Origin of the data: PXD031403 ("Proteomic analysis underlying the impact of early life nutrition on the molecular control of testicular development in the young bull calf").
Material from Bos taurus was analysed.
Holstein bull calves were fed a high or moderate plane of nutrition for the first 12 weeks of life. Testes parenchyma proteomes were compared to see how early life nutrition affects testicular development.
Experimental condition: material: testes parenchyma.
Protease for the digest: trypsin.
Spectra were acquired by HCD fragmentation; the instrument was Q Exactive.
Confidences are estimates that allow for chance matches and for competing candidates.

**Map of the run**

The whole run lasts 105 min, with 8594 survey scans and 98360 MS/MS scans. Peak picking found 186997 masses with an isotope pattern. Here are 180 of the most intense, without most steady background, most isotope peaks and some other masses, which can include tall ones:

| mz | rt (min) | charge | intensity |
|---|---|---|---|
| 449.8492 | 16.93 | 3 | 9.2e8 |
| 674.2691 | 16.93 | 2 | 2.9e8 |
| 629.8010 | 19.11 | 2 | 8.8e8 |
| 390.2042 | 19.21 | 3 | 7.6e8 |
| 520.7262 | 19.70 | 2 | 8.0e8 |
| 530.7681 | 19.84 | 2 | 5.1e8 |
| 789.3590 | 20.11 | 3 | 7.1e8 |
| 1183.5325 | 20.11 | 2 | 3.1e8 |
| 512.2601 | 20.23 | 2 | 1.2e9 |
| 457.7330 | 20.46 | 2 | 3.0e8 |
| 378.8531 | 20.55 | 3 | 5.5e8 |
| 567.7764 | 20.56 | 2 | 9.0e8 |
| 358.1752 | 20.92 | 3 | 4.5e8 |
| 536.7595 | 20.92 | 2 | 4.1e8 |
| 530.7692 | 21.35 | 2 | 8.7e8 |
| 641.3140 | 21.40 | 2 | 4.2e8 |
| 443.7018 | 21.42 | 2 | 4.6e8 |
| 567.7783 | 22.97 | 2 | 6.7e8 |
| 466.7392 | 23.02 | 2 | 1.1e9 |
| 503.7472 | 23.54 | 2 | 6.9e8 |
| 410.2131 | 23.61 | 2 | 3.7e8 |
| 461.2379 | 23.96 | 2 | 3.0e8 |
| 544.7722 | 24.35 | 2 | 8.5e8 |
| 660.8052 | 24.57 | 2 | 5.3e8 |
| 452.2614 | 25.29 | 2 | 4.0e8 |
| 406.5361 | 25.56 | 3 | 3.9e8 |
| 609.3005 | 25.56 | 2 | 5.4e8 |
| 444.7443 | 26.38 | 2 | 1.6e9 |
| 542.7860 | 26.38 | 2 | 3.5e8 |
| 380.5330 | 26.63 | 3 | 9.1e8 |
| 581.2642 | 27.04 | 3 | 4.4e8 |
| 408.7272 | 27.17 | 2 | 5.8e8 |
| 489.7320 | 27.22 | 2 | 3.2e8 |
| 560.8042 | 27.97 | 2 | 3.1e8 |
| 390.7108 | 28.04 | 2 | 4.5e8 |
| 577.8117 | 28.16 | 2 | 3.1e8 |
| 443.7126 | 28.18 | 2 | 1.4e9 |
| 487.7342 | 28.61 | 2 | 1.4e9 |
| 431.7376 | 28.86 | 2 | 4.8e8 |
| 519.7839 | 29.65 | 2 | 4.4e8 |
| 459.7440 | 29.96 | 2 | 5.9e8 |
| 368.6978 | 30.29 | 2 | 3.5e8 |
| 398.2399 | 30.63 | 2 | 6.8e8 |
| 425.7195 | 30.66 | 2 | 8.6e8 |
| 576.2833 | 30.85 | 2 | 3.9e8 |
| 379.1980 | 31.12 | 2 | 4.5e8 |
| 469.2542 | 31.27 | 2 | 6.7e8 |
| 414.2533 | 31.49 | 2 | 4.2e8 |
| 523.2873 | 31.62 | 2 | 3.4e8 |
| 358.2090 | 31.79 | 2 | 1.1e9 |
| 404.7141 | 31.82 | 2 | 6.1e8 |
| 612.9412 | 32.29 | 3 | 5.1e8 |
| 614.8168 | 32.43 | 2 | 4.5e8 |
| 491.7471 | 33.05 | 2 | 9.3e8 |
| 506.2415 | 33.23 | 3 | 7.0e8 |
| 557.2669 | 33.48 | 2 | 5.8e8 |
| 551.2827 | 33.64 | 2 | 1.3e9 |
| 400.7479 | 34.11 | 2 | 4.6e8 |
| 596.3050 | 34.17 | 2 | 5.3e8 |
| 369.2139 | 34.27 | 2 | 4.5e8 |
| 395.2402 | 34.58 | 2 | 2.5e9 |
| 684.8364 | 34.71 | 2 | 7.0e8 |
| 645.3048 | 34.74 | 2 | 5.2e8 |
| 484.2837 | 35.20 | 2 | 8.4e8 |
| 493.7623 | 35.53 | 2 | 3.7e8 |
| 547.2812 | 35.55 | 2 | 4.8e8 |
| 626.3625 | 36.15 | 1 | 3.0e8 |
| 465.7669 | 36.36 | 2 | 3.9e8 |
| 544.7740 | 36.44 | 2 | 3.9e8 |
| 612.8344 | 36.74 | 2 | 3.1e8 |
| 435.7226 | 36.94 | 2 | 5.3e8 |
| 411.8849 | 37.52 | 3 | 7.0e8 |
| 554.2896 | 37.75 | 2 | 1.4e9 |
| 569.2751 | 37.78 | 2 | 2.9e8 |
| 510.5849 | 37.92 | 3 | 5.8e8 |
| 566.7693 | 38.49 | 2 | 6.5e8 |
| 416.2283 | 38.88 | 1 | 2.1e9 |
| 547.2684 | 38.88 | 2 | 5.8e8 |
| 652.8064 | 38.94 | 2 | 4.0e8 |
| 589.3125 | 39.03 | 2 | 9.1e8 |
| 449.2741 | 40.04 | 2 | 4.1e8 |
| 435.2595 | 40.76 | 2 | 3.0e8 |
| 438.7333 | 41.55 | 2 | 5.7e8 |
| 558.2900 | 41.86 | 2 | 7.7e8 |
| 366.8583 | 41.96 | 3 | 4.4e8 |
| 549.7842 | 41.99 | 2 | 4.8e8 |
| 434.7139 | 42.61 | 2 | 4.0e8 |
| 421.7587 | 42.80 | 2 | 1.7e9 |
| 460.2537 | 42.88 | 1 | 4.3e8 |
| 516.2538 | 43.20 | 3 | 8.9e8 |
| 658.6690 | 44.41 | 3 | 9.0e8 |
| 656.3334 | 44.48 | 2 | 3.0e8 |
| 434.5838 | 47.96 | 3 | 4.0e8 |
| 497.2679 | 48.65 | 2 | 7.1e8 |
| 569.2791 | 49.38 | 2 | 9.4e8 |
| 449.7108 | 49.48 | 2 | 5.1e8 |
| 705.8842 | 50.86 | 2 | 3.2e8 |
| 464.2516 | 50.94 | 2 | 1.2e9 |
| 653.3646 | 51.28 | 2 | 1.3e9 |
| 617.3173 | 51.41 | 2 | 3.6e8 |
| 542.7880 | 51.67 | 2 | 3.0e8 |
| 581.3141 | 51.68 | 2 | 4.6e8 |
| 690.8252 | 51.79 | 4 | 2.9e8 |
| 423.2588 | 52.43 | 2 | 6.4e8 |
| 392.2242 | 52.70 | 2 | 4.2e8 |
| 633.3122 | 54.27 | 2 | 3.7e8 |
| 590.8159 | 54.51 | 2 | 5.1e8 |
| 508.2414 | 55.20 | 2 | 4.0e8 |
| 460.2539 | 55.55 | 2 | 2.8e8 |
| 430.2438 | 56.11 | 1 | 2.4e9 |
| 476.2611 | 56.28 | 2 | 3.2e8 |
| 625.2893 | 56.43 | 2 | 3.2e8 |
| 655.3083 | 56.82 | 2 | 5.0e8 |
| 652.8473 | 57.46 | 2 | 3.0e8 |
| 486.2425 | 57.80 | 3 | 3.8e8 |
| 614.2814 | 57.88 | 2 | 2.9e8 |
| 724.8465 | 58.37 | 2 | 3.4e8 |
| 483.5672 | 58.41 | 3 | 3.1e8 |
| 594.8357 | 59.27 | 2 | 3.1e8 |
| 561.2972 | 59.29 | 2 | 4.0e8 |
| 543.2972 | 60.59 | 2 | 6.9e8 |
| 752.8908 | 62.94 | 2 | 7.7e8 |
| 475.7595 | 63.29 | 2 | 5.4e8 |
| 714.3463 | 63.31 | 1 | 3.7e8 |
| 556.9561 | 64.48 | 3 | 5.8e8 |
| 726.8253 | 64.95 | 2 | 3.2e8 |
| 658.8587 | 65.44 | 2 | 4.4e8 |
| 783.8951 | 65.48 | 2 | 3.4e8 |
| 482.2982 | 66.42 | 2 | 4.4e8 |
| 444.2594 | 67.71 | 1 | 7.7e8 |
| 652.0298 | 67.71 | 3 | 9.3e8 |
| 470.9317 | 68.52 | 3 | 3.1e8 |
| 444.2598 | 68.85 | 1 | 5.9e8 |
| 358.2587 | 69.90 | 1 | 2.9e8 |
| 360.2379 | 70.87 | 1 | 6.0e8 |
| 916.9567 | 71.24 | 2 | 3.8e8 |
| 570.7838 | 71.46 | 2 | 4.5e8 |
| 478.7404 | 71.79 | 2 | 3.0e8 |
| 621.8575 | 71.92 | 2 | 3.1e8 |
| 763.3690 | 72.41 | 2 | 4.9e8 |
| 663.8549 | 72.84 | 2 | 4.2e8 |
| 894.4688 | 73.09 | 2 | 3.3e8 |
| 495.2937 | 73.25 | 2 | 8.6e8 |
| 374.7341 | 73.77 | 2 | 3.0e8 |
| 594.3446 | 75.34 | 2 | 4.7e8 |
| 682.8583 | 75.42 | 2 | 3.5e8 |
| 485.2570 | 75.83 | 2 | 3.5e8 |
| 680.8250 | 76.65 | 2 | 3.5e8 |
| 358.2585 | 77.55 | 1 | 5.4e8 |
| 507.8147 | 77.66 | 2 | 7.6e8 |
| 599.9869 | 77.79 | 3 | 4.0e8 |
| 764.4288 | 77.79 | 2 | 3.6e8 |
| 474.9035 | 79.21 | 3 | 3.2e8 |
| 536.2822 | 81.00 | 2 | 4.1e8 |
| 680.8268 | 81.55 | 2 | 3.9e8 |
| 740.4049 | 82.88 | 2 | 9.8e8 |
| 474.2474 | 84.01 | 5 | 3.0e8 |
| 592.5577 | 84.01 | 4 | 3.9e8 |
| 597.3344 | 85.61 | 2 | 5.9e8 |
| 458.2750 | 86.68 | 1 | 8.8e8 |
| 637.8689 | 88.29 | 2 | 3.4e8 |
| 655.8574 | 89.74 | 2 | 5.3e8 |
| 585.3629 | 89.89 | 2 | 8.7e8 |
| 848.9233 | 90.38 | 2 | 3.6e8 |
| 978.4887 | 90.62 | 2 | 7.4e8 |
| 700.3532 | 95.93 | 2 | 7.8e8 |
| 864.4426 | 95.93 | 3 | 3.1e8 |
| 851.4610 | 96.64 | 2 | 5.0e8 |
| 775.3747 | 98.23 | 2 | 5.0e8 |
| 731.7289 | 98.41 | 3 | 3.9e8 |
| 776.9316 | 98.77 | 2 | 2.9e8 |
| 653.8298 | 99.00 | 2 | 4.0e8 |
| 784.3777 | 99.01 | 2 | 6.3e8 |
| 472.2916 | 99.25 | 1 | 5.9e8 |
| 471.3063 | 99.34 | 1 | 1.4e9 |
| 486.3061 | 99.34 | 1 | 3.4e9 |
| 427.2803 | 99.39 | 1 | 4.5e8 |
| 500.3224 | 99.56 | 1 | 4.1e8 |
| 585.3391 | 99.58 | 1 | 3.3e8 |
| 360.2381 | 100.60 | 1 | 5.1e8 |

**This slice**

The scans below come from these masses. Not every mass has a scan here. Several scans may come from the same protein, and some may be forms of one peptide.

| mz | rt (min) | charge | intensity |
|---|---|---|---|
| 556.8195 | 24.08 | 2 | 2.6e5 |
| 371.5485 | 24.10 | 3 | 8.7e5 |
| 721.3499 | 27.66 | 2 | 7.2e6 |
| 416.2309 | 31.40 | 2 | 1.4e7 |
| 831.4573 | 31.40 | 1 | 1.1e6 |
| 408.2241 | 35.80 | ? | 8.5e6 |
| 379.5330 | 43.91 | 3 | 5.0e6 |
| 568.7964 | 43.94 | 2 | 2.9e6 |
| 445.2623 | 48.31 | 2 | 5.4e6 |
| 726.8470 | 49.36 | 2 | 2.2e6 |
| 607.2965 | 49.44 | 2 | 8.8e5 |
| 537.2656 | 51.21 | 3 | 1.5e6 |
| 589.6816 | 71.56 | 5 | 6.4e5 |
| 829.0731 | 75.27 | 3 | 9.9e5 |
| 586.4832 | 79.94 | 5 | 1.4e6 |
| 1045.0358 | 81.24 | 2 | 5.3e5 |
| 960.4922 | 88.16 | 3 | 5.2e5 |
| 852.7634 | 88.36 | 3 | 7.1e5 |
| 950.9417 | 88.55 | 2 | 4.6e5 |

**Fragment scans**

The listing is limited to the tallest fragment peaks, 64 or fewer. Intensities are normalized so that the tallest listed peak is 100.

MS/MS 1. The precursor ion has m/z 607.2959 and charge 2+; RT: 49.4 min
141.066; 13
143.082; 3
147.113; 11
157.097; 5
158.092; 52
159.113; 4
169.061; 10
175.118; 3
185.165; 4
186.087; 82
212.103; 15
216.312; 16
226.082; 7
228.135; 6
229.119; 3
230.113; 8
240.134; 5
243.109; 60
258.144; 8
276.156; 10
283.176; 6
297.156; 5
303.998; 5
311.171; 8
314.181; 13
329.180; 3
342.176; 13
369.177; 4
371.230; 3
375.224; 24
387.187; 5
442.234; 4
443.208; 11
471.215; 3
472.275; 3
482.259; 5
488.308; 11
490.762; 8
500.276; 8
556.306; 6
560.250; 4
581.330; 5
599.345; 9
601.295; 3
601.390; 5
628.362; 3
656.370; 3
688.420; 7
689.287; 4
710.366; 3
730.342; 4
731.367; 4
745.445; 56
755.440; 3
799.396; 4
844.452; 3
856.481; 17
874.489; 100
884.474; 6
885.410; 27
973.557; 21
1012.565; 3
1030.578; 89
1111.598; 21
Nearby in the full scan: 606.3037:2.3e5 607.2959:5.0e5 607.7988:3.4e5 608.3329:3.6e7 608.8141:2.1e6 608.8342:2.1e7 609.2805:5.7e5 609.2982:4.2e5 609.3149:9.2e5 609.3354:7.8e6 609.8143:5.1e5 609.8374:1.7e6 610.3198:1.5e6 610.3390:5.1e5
Marked peaks: y(4) 560.250 | y(5) 689.287 | y(7) 885.410 | y(7)^2 443.208 | b(2) 143.082 | b(3) 230.113 | b(4) 329.180 | b(3)-18 212.103 | b(4)-18 311.171
Interpretation: AASVPVEFQEH
Confidence in the match: uncertain
From: Isocitrate dehydrogenase [NAD] subunit beta, mitochondrial (IDH3B, O77784), if the peptide is right

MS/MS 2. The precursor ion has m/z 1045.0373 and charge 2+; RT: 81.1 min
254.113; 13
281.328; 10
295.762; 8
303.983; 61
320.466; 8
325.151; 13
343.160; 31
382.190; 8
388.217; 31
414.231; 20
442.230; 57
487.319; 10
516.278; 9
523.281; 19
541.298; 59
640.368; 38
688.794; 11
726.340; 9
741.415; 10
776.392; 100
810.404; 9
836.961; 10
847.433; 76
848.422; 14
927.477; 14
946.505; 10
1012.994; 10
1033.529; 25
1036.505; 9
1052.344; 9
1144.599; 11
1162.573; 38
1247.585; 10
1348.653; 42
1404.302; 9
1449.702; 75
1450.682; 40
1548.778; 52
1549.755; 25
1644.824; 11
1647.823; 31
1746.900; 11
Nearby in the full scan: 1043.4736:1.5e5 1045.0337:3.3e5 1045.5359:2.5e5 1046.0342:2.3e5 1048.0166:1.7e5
Marked peaks: y(4) 388.217 | y(5) 516.278 | y(7) 776.392 | y(8) 847.433 | y(9) 946.505 | y(10) 1033.529 | y(11) 1162.573 | y(12) 1348.653 | y(13) 1449.702 | y(14) 1548.778 | y(15) 1647.823 | y(16) 1746.900 | b(4) 343.160 | b(5) 442.230 | b(6) 541.298 | b(7) 640.368 | b(8) 741.415 | b(3)-18 254.113 | b(4)-18 325.151 | b(6)-18 523.281
Interpretation: PSSAVVVTWESVAPYQGPSK
Confidence in the match: secure
From: Nidogen-1 (NID1, A6QNS6)

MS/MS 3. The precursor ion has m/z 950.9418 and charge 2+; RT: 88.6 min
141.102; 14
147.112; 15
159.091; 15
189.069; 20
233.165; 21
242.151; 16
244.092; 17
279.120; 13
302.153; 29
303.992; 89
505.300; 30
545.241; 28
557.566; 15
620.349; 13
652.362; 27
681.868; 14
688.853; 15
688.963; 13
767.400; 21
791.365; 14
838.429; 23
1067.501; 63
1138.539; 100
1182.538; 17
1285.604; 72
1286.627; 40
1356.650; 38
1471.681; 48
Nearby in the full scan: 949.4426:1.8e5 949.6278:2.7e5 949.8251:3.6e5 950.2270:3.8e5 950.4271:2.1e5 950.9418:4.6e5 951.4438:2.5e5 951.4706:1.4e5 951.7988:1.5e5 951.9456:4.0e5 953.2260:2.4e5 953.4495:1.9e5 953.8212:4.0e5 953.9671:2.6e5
Marked peaks: y(1) 147.112 | y(5) 505.300 | y(6) 652.362 | y(7) 767.400 | y(8) 838.429 | y(10) 1067.501 | y(11) 1138.539 | y(12) 1285.604 | y(13) 1356.650 | y(14) 1471.681 | b(2) 189.069 | b(3) 302.153 | b(5) 545.241 | y(15)-18^2 791.365 | IQ internal 242.151 | QD internal 244.092
Interpretation: MGIQDAFADNADFSGLTK
Confidence in the match: secure
From: Thyroxine-binding globulin (SERPINA7, Q9TT36)

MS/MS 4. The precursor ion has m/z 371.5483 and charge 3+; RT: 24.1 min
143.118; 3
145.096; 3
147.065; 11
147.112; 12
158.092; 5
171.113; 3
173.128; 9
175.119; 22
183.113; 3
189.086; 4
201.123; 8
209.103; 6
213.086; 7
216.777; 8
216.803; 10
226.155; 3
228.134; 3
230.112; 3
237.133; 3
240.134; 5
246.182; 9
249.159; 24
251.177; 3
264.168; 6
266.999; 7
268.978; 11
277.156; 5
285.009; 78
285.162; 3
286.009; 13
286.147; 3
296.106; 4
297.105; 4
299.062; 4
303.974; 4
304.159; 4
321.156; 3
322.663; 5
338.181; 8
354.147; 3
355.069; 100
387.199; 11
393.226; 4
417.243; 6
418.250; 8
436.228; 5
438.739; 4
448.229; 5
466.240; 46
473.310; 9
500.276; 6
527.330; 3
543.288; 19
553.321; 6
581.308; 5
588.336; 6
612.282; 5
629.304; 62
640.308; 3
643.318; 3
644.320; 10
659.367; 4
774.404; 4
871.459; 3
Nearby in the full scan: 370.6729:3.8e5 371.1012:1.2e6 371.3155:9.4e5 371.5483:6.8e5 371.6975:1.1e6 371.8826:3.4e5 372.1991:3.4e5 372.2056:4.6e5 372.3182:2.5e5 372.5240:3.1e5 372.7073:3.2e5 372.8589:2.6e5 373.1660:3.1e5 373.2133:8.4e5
Marked peaks: y(1) 147.112 | y(2) 246.182 | y(3)^2 173.128 | y(5) 473.310 | y(6) 588.336 | y(7) 659.367 | y(8) 774.404 | y(9) 871.459 | y(9)^2 436.228 | y(10)^2 500.276
Interpretation: IKPDAN[Deamidated]GAVVK
Confidence in the match: probable
From: RNA helicase (DDX19B, Q2YDF3)

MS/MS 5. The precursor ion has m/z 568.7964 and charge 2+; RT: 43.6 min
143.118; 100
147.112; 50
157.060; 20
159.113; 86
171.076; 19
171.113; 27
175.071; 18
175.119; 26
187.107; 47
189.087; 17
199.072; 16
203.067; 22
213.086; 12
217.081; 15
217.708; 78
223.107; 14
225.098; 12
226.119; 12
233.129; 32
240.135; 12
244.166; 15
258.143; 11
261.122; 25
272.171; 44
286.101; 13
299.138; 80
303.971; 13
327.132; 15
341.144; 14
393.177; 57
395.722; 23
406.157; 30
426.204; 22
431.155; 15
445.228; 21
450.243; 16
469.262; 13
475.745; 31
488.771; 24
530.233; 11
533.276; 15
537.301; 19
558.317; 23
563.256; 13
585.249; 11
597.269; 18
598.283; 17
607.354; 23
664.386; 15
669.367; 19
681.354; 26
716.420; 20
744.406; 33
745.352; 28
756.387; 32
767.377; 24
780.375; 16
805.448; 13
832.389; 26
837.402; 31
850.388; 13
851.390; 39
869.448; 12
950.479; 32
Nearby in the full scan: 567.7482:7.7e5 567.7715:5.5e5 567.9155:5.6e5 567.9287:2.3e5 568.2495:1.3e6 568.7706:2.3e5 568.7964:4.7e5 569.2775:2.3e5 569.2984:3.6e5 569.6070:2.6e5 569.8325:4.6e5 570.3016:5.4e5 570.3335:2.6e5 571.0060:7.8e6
Marked peaks: y(4) 393.177 | y(5) 530.233 | y(7) 780.375 | y(8) 837.402 | y(9) 950.479 | y(9)^2 475.745 | b(2) 187.107 | b(6) 607.354 | b(7) 744.406 | a(2) 159.113 | a(7) 716.420 | GHLH internal 445.228
Interpretation: SVIGHLHPYGG
Confidence in the match: secure
From: Isocitrate dehydrogenase [NAD] subunit beta, mitochondrial (IDH3B, O77784)

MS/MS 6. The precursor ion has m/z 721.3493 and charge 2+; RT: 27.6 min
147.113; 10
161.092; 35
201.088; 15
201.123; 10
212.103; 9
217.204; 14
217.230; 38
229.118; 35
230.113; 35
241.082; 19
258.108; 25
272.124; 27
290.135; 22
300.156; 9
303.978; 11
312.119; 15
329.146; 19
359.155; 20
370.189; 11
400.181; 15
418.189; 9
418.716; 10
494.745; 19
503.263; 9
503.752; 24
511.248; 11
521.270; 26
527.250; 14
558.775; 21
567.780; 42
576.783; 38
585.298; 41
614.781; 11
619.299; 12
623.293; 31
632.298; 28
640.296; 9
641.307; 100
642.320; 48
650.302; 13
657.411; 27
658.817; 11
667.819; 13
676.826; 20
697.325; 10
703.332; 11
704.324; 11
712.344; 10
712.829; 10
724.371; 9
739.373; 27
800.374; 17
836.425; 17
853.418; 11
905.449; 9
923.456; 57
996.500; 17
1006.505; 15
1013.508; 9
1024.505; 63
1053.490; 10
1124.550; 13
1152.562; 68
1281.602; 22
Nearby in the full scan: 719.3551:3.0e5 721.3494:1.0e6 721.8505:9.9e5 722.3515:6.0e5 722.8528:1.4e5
Marked peaks: y(2) 161.092 | y(3) 290.135 | y(4) 418.189 | y(7) 703.332 | y(8) 800.374 | y(10) 1013.508 | b(2) 229.118 | b(3) 300.156 | b(5) 585.298 | b(6) 642.320 | b(7) 739.373 | b(7)^2 370.189 | b(8) 836.425 | b(8)^2 418.716 | b(9) 923.456 | b(10) 1024.505 | b(11) 1152.562 | b(11)^2 576.783 | b(12) 1281.602 | b(12)^2 641.307 | b(13)^2 676.826 | y(3)-18 272.124 | y(4)-18 400.181 | b(9)-18 905.449 | b(10)-18^2 503.752 | b(11)-18^2 567.780 | b(12)-18^2 632.298 | b(13)-18^2 667.819 | a(2) 201.123 | precursor-18^2 712.344 | precursor-17^2 712.829 | AE internal 201.088 | TQ-18 internal 212.103 | TQ internal 230.113 | QE internal 258.108 | QEA internal 329.146 | TQE internal 359.155 | PPSTQ internal 511.248 | PPSTQE internal 640.296
Interpretation: LDAERGPPSTQEAA
Confidence in the match: secure
From: Phenylalanine--tRNA ligase alpha subunit (FARSA, A7MBD4)

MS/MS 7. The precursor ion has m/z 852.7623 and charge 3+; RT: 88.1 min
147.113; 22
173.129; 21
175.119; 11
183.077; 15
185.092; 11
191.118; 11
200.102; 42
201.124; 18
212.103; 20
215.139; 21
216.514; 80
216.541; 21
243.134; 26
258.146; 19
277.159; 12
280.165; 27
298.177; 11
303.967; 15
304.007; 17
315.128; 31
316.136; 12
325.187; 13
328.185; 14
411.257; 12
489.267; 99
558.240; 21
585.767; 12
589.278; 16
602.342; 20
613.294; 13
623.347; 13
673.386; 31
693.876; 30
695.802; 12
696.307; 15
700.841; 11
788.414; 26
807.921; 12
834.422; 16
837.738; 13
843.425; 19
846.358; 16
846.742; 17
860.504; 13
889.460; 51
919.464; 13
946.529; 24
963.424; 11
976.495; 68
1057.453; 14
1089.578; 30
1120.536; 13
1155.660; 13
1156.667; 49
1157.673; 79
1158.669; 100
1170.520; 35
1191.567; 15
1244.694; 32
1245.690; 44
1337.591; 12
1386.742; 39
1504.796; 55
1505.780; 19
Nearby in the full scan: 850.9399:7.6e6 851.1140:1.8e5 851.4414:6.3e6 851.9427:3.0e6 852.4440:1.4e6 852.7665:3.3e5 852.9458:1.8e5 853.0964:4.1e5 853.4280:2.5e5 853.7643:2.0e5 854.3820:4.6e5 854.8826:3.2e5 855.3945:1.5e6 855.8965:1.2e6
Marked peaks: y(1) 147.113 | y(5) 489.267 | y(7) 673.386 | y(8) 788.414 | y(9) 889.460 | y(10) 976.495 | y(11) 1089.578 | y(14) 1386.742 | y(14)^2 693.876 | b(2) 243.134 | b(5) 558.240 | b(10) 1057.453 | b(11) 1170.520 | b(13)-17 1337.591 | a(2) 215.139 | LPS-18 internal 280.165 | LPS internal 298.177 | PNL internal 325.187 | LPSL internal 411.257
Interpretation: LEDAESSNPNLPSLLSTDALPSASK
Confidence in the match: secure
From: Histone chaperone ASF1A (ASF1A, Q2KIG1)

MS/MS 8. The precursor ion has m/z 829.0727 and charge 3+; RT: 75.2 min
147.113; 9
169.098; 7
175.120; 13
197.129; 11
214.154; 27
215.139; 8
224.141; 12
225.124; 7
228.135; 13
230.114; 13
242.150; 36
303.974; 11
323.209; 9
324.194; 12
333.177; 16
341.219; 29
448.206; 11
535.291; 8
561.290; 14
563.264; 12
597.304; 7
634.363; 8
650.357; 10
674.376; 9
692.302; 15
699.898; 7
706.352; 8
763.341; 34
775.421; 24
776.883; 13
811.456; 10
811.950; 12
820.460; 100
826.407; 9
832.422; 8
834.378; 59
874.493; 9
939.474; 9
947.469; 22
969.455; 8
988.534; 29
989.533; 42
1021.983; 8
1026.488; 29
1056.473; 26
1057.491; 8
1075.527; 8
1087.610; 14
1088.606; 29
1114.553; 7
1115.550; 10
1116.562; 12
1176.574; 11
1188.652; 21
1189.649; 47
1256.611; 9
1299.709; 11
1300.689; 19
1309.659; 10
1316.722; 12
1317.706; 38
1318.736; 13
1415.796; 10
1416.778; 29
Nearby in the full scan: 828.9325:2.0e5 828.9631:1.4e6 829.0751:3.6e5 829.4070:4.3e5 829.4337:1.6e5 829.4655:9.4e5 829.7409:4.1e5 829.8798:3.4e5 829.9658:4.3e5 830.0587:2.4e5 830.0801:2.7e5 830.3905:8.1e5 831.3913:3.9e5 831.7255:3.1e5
Marked peaks: y(1) 175.120 | y(4) 563.264 | y(5) 692.302 | y(6) 763.341 | y(7) 834.378 | y(8) 947.469 | y(9) 1075.527 | y(10) 1176.574 | b(7) 939.474 | b(8) 1026.488 | b(11) 1309.659 | b(14)^2 826.407 | y(9)-18 1057.491 | y(18)-17^2 1021.983
Interpretation: VYYREDLSPSVTQLAAEC[Carbamidomethyl]VQ[Deamidated]R
Confidence in the match: secure
From: Nidogen-1 (NID1, A6QNS6)

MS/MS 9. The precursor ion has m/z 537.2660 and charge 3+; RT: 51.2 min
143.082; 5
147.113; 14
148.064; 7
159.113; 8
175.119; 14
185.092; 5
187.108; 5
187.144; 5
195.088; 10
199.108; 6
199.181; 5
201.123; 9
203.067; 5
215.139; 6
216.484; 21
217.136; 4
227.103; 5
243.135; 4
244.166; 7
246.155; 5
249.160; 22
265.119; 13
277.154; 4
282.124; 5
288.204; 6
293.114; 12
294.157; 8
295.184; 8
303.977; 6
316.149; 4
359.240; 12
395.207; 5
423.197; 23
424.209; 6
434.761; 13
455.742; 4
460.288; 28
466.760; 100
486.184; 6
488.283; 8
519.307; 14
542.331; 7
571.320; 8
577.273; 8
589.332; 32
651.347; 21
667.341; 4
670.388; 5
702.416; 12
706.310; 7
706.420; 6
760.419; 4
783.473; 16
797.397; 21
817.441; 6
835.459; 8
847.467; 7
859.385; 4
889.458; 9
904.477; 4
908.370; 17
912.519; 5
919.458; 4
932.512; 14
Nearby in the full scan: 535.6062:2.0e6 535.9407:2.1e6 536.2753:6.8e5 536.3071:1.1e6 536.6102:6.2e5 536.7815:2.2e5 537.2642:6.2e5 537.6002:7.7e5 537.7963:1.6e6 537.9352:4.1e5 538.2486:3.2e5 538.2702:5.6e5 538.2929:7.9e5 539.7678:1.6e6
Marked peaks: y(1) 175.119 | y(2) 288.204 | y(3) 359.240 | y(4) 460.288 | y(5) 589.332 | y(6) 702.416 | y(7) 817.441 | y(8) 904.477 | b(2) 195.088 | b(3) 294.157 | b(4) 423.197 | b(6) 577.273 | b(7) 706.310 | b(9) 908.370 | y(5)-18 571.320 | a(4) 395.207 | SDL internal 316.149 | PGESD internal 486.184
Interpretation: GHVEPGESDLETALR
Confidence in the match: secure
From: Bis(5'-nucleosyl)-tetraphosphatase [asymmetrical] (NUDT2, Q29RJ1)

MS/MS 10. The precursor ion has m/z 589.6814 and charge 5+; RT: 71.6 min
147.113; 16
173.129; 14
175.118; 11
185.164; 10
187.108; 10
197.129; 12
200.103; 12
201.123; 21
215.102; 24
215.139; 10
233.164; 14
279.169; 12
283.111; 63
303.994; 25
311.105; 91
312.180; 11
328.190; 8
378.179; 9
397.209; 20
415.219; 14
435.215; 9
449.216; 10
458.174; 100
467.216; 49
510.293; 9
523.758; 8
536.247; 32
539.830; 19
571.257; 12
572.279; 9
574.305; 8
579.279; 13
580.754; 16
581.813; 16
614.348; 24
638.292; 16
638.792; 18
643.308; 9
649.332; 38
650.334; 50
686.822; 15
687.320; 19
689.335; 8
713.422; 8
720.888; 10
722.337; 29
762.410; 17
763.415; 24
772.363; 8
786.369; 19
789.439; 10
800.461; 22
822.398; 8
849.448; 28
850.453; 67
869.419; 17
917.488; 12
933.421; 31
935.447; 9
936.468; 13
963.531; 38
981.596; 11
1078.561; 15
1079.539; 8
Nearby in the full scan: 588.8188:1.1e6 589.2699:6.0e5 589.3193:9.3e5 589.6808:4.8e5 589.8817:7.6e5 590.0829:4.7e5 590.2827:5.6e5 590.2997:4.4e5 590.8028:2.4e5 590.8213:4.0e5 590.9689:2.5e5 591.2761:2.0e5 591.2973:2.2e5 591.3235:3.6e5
Marked peaks: y(1) 175.118 | y(2) 312.180 | y(4) 574.305 | y(5) 689.335 | y(7) 933.421 | y(7)^2 467.216 | y(8)^2 523.758 | b(10)^2 638.292 | b(11)^2 686.822 | b(12)^2 722.337 | b(13)^2 786.369 | y(7)-64^2 435.215 | y(9)-17^2 579.279 | y(10)-17^2 643.308 | b(10)^2 iso1 638.792 | b(11)^2 iso1 687.320
Interpretation: DQHDTFFLRDPAQAQQLPM[Oxidation]DYVHR
Confidence in the match: probable
From: Phenylalanine--tRNA ligase alpha subunit (FARSA, A7MBD4)

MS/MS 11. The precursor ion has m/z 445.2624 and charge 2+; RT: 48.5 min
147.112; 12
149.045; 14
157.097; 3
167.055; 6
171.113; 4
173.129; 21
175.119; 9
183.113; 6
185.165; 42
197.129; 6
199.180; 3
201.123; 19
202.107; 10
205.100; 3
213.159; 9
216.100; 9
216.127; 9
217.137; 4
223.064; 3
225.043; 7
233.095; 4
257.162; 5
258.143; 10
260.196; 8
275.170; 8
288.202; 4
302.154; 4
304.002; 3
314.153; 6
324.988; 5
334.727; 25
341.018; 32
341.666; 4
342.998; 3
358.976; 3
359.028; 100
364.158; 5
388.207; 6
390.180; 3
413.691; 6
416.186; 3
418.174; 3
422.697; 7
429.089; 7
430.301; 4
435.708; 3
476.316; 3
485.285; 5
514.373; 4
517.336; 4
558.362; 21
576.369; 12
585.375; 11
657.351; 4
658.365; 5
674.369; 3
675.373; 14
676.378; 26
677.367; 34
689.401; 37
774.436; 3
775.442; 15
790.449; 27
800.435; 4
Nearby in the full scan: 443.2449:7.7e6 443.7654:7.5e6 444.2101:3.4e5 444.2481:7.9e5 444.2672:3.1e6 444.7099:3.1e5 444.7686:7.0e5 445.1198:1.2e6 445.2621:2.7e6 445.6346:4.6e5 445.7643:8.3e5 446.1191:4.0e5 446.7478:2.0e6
Marked peaks: y(1) 147.112 | y(2) 275.170 | y(5) 558.362 | y(6) 689.401 | y(7) 790.449 | b(2) 201.123 | y(2)-18 257.162 | y(2)-17 258.143 | b(2)-18 183.113 | b(3)-18 314.153 | a(2) 173.129 | MLG internal 302.154
Interpretation: VTMLGIQK
Confidence in the match: secure
From: Tissue alpha-L-fucosidase (FUCA1, Q2KIM0)

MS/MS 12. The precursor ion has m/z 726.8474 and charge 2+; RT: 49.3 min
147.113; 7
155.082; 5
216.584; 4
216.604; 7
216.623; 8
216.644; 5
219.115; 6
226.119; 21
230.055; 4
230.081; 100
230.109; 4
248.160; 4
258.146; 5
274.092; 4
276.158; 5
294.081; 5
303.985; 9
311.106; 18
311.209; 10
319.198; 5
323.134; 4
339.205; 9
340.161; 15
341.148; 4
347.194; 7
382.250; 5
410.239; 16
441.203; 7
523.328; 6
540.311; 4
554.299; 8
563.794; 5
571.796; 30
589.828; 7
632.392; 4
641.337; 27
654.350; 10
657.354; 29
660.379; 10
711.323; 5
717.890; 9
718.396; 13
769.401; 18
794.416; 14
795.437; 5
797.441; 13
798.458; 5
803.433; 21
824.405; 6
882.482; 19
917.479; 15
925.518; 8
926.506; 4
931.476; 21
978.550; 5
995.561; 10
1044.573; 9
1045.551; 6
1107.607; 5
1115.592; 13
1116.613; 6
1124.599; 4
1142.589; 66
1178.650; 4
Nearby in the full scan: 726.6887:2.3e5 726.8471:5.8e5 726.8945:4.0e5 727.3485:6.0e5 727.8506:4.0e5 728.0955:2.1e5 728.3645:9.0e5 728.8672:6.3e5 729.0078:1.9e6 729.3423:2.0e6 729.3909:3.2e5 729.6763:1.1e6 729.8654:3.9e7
Marked peaks: no ion series assigned
Interpretation: no reliable match

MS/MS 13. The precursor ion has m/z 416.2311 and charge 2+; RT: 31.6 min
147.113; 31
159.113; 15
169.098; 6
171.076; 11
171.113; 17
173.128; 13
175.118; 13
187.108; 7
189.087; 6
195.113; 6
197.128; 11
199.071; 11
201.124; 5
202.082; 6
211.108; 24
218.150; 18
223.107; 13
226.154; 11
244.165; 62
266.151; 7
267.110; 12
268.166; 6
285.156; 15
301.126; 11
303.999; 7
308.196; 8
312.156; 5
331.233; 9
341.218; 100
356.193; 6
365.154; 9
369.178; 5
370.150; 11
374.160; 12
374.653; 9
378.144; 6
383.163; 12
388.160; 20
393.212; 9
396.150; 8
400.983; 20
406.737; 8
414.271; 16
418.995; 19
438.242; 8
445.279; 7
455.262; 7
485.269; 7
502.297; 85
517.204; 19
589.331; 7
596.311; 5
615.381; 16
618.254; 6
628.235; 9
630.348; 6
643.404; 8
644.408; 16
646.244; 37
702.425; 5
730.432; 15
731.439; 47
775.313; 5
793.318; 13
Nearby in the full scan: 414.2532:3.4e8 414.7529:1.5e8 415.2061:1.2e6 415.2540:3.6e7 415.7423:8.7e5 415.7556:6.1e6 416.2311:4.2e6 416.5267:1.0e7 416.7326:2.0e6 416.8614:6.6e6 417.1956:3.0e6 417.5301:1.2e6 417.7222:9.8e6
Marked peaks: y(1) 147.113 | y(2) 218.150 | y(3) 331.233 | y(4) 445.279 | y(5) 502.297 | y(6) 615.381 | y(6)^2 308.196 | y(2)-17 201.124 | y(5)-17 485.269 | b(2)-18 199.071 | b(3)-18 312.156 | b(4)-18 369.178 | a(2) 189.087 | IGN internal 285.156 | GNLA internal 356.193
Interpretation: ESIGNLAK
Confidence in the match: secure
From: Nidogen-1 (NID1, A6QNS6)
Probably co-isolated: SYHEEFNPPK/3 at m/z 416.53, with y(2) 244.165 | y(3) 341.218 | b(3) 388.160 | y(4) 455.262 | b(4) 517.204 | b(5) 646.244 | b(6) 793.318

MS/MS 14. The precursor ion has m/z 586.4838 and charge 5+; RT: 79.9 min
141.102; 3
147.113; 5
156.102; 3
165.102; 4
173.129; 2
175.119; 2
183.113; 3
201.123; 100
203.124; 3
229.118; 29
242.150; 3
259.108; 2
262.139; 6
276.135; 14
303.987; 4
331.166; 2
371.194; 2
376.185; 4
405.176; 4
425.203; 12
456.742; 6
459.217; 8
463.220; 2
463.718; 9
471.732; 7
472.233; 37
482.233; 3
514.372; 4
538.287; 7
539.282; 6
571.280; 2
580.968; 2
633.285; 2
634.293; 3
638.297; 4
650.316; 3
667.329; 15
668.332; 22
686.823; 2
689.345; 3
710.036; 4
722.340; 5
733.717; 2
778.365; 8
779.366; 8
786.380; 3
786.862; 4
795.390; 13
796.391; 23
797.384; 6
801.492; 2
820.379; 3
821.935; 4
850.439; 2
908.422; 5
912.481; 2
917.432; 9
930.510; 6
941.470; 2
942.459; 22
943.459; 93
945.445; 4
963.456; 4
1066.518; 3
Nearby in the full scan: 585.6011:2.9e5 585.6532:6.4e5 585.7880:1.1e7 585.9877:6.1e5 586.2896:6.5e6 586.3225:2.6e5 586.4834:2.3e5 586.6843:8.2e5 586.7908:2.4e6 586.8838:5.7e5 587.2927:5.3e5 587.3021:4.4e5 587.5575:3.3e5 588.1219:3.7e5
Relative to scan 10, this peptide measures about 15.99 Da lighter. Shared peaks include that scan's b(10)^2, b(11)^2, b(12)^2, b(13)^2, y(1) and y(5). Shifted by that mass, divided by the ion's charge: that scan's y(7) to 917.432, y(7)^2 to 459.217.
Marked peaks: y(1) 175.119 | y(5) 689.345 | y(6) 820.379 | y(7) 917.432 | y(7)^2 459.217 | b(10)^2 638.297 | b(11)^2 686.823 | b(12)^2 722.340 | b(13)^2 786.380 | y(9)-17^2 571.280
Interpretation: DQHDTFFLRDPAQAQQLPMDYVHR
Confidence in the match: probable
From: Phenylalanine--tRNA ligase alpha subunit (FARSA, A7MBD4)
Probably co-isolated: DIFQEIYDK/2 at m/z 585.79, with y(1) 147.113 | b(2) 229.118 | y(2) 262.139 | y(3) 425.203 | y(4) 538.287 | y(5) 667.329 | y(6) 795.390 | y(7) 942.459

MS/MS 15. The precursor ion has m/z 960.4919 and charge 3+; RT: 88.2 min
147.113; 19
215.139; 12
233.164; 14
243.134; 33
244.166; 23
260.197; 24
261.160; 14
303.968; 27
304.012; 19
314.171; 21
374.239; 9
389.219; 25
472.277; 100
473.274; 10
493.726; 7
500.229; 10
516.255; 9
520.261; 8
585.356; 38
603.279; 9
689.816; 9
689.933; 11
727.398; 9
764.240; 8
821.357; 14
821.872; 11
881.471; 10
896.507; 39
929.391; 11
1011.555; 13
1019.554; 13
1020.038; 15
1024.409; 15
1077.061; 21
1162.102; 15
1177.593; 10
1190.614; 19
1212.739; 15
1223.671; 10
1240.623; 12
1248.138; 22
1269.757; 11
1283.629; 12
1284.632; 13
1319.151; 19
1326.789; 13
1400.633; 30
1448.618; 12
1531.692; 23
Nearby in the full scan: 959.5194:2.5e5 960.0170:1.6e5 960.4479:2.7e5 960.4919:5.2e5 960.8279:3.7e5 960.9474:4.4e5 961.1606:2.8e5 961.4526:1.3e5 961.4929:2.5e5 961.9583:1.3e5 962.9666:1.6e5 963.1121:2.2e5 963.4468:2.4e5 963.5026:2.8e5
Marked peaks: y(1) 147.113 | y(4) 374.239 | y(12) 1223.671 | y(20)^2 1019.554 | y(21)^2 1077.061 | y(23)^2 1162.102 | y(24)^2 1190.614 | y(25)^2 1248.138 | y(26)^2 1283.629 | y(27)^2 1319.151 | b(2) 243.134 | b(3) 314.171 | b(5) 500.229 | a(2) 215.139
Interpretation: LEAADGGLDSAELATELGVEHQTVVGAVK
Confidence in the match: probable
From: Phenylalanine--tRNA ligase alpha subunit (FARSA, A7MBD4)
Probably co-isolated: FLQMC[Carbamidomethyl]NDDPDVLPDLK/2 at m/z 960.45, with y(2) 260.197 | b(2) 261.160 | b(3) 389.219 | y(4) 472.277 | b(4) 520.261 | y(5) 585.356 | y(8) 896.507 | y(12) 1400.633 | b(12) 1448.618

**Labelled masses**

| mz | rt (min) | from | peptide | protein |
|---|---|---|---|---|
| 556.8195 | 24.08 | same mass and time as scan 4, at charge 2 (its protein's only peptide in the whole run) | IKPDAN[Deamidated]GAVVK | DDX19B (rests on one peptide) |
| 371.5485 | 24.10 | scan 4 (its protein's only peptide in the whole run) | IKPDAN[Deamidated]GAVVK | DDX19B (rests on one peptide) |
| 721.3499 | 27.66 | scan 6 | LDAERGPPSTQEAA | FARSA |
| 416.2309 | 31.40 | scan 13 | ESIGNLAK | NID1 |
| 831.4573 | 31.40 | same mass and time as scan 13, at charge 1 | ESIGNLAK | NID1 |
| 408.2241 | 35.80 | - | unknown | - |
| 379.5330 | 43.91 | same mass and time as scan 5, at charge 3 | SVIGHLHPYGG | IDH3B |
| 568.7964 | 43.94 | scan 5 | SVIGHLHPYGG | IDH3B |
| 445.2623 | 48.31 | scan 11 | VTMLGIQK | FUCA1 |
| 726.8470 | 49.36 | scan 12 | unknown | - |
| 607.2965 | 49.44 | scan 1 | AASVPVEFQEH (uncertain) | IDH3B, if the peptide is right |
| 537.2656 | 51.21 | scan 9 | GHVEPGESDLETALR | NUDT2 |
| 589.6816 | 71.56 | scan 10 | DQHDTFFLRDPAQAQQLPM[Oxidation]DYVHR | FARSA |
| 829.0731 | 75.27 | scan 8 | VYYREDLSPSVTQLAAEC[Carbamidomethyl]VQ[Deamidated]R | NID1 |
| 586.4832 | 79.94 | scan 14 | DQHDTFFLRDPAQAQQLPMDYVHR | FARSA |
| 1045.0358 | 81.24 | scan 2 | PSSAVVVTWESVAPYQGPSK | NID1 |
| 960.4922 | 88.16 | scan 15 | LEAADGGLDSAELATELGVEHQTVVGAVK | FARSA |
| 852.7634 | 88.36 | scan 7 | LEDAESSNPNLPSLLSTDALPSASK | ASF1A |
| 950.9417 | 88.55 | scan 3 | MGIQDAFADNADFSGLTK | SERPINA7 |

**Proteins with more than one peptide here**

- Scans 2, 8 and 13: 3 peptides of Nidogen-1 (NID1, A6QNS6). These scans cover residues 120-140, 149-168 and 244-251 of its 1241 residues.
- Scans 6, 10, 14 and 15: 3 peptides of Phenylalanine--tRNA ligase alpha subunit (FARSA, A7MBD4). These scans cover residues 14-42, 272-295 and 495-508 of its 508 residues.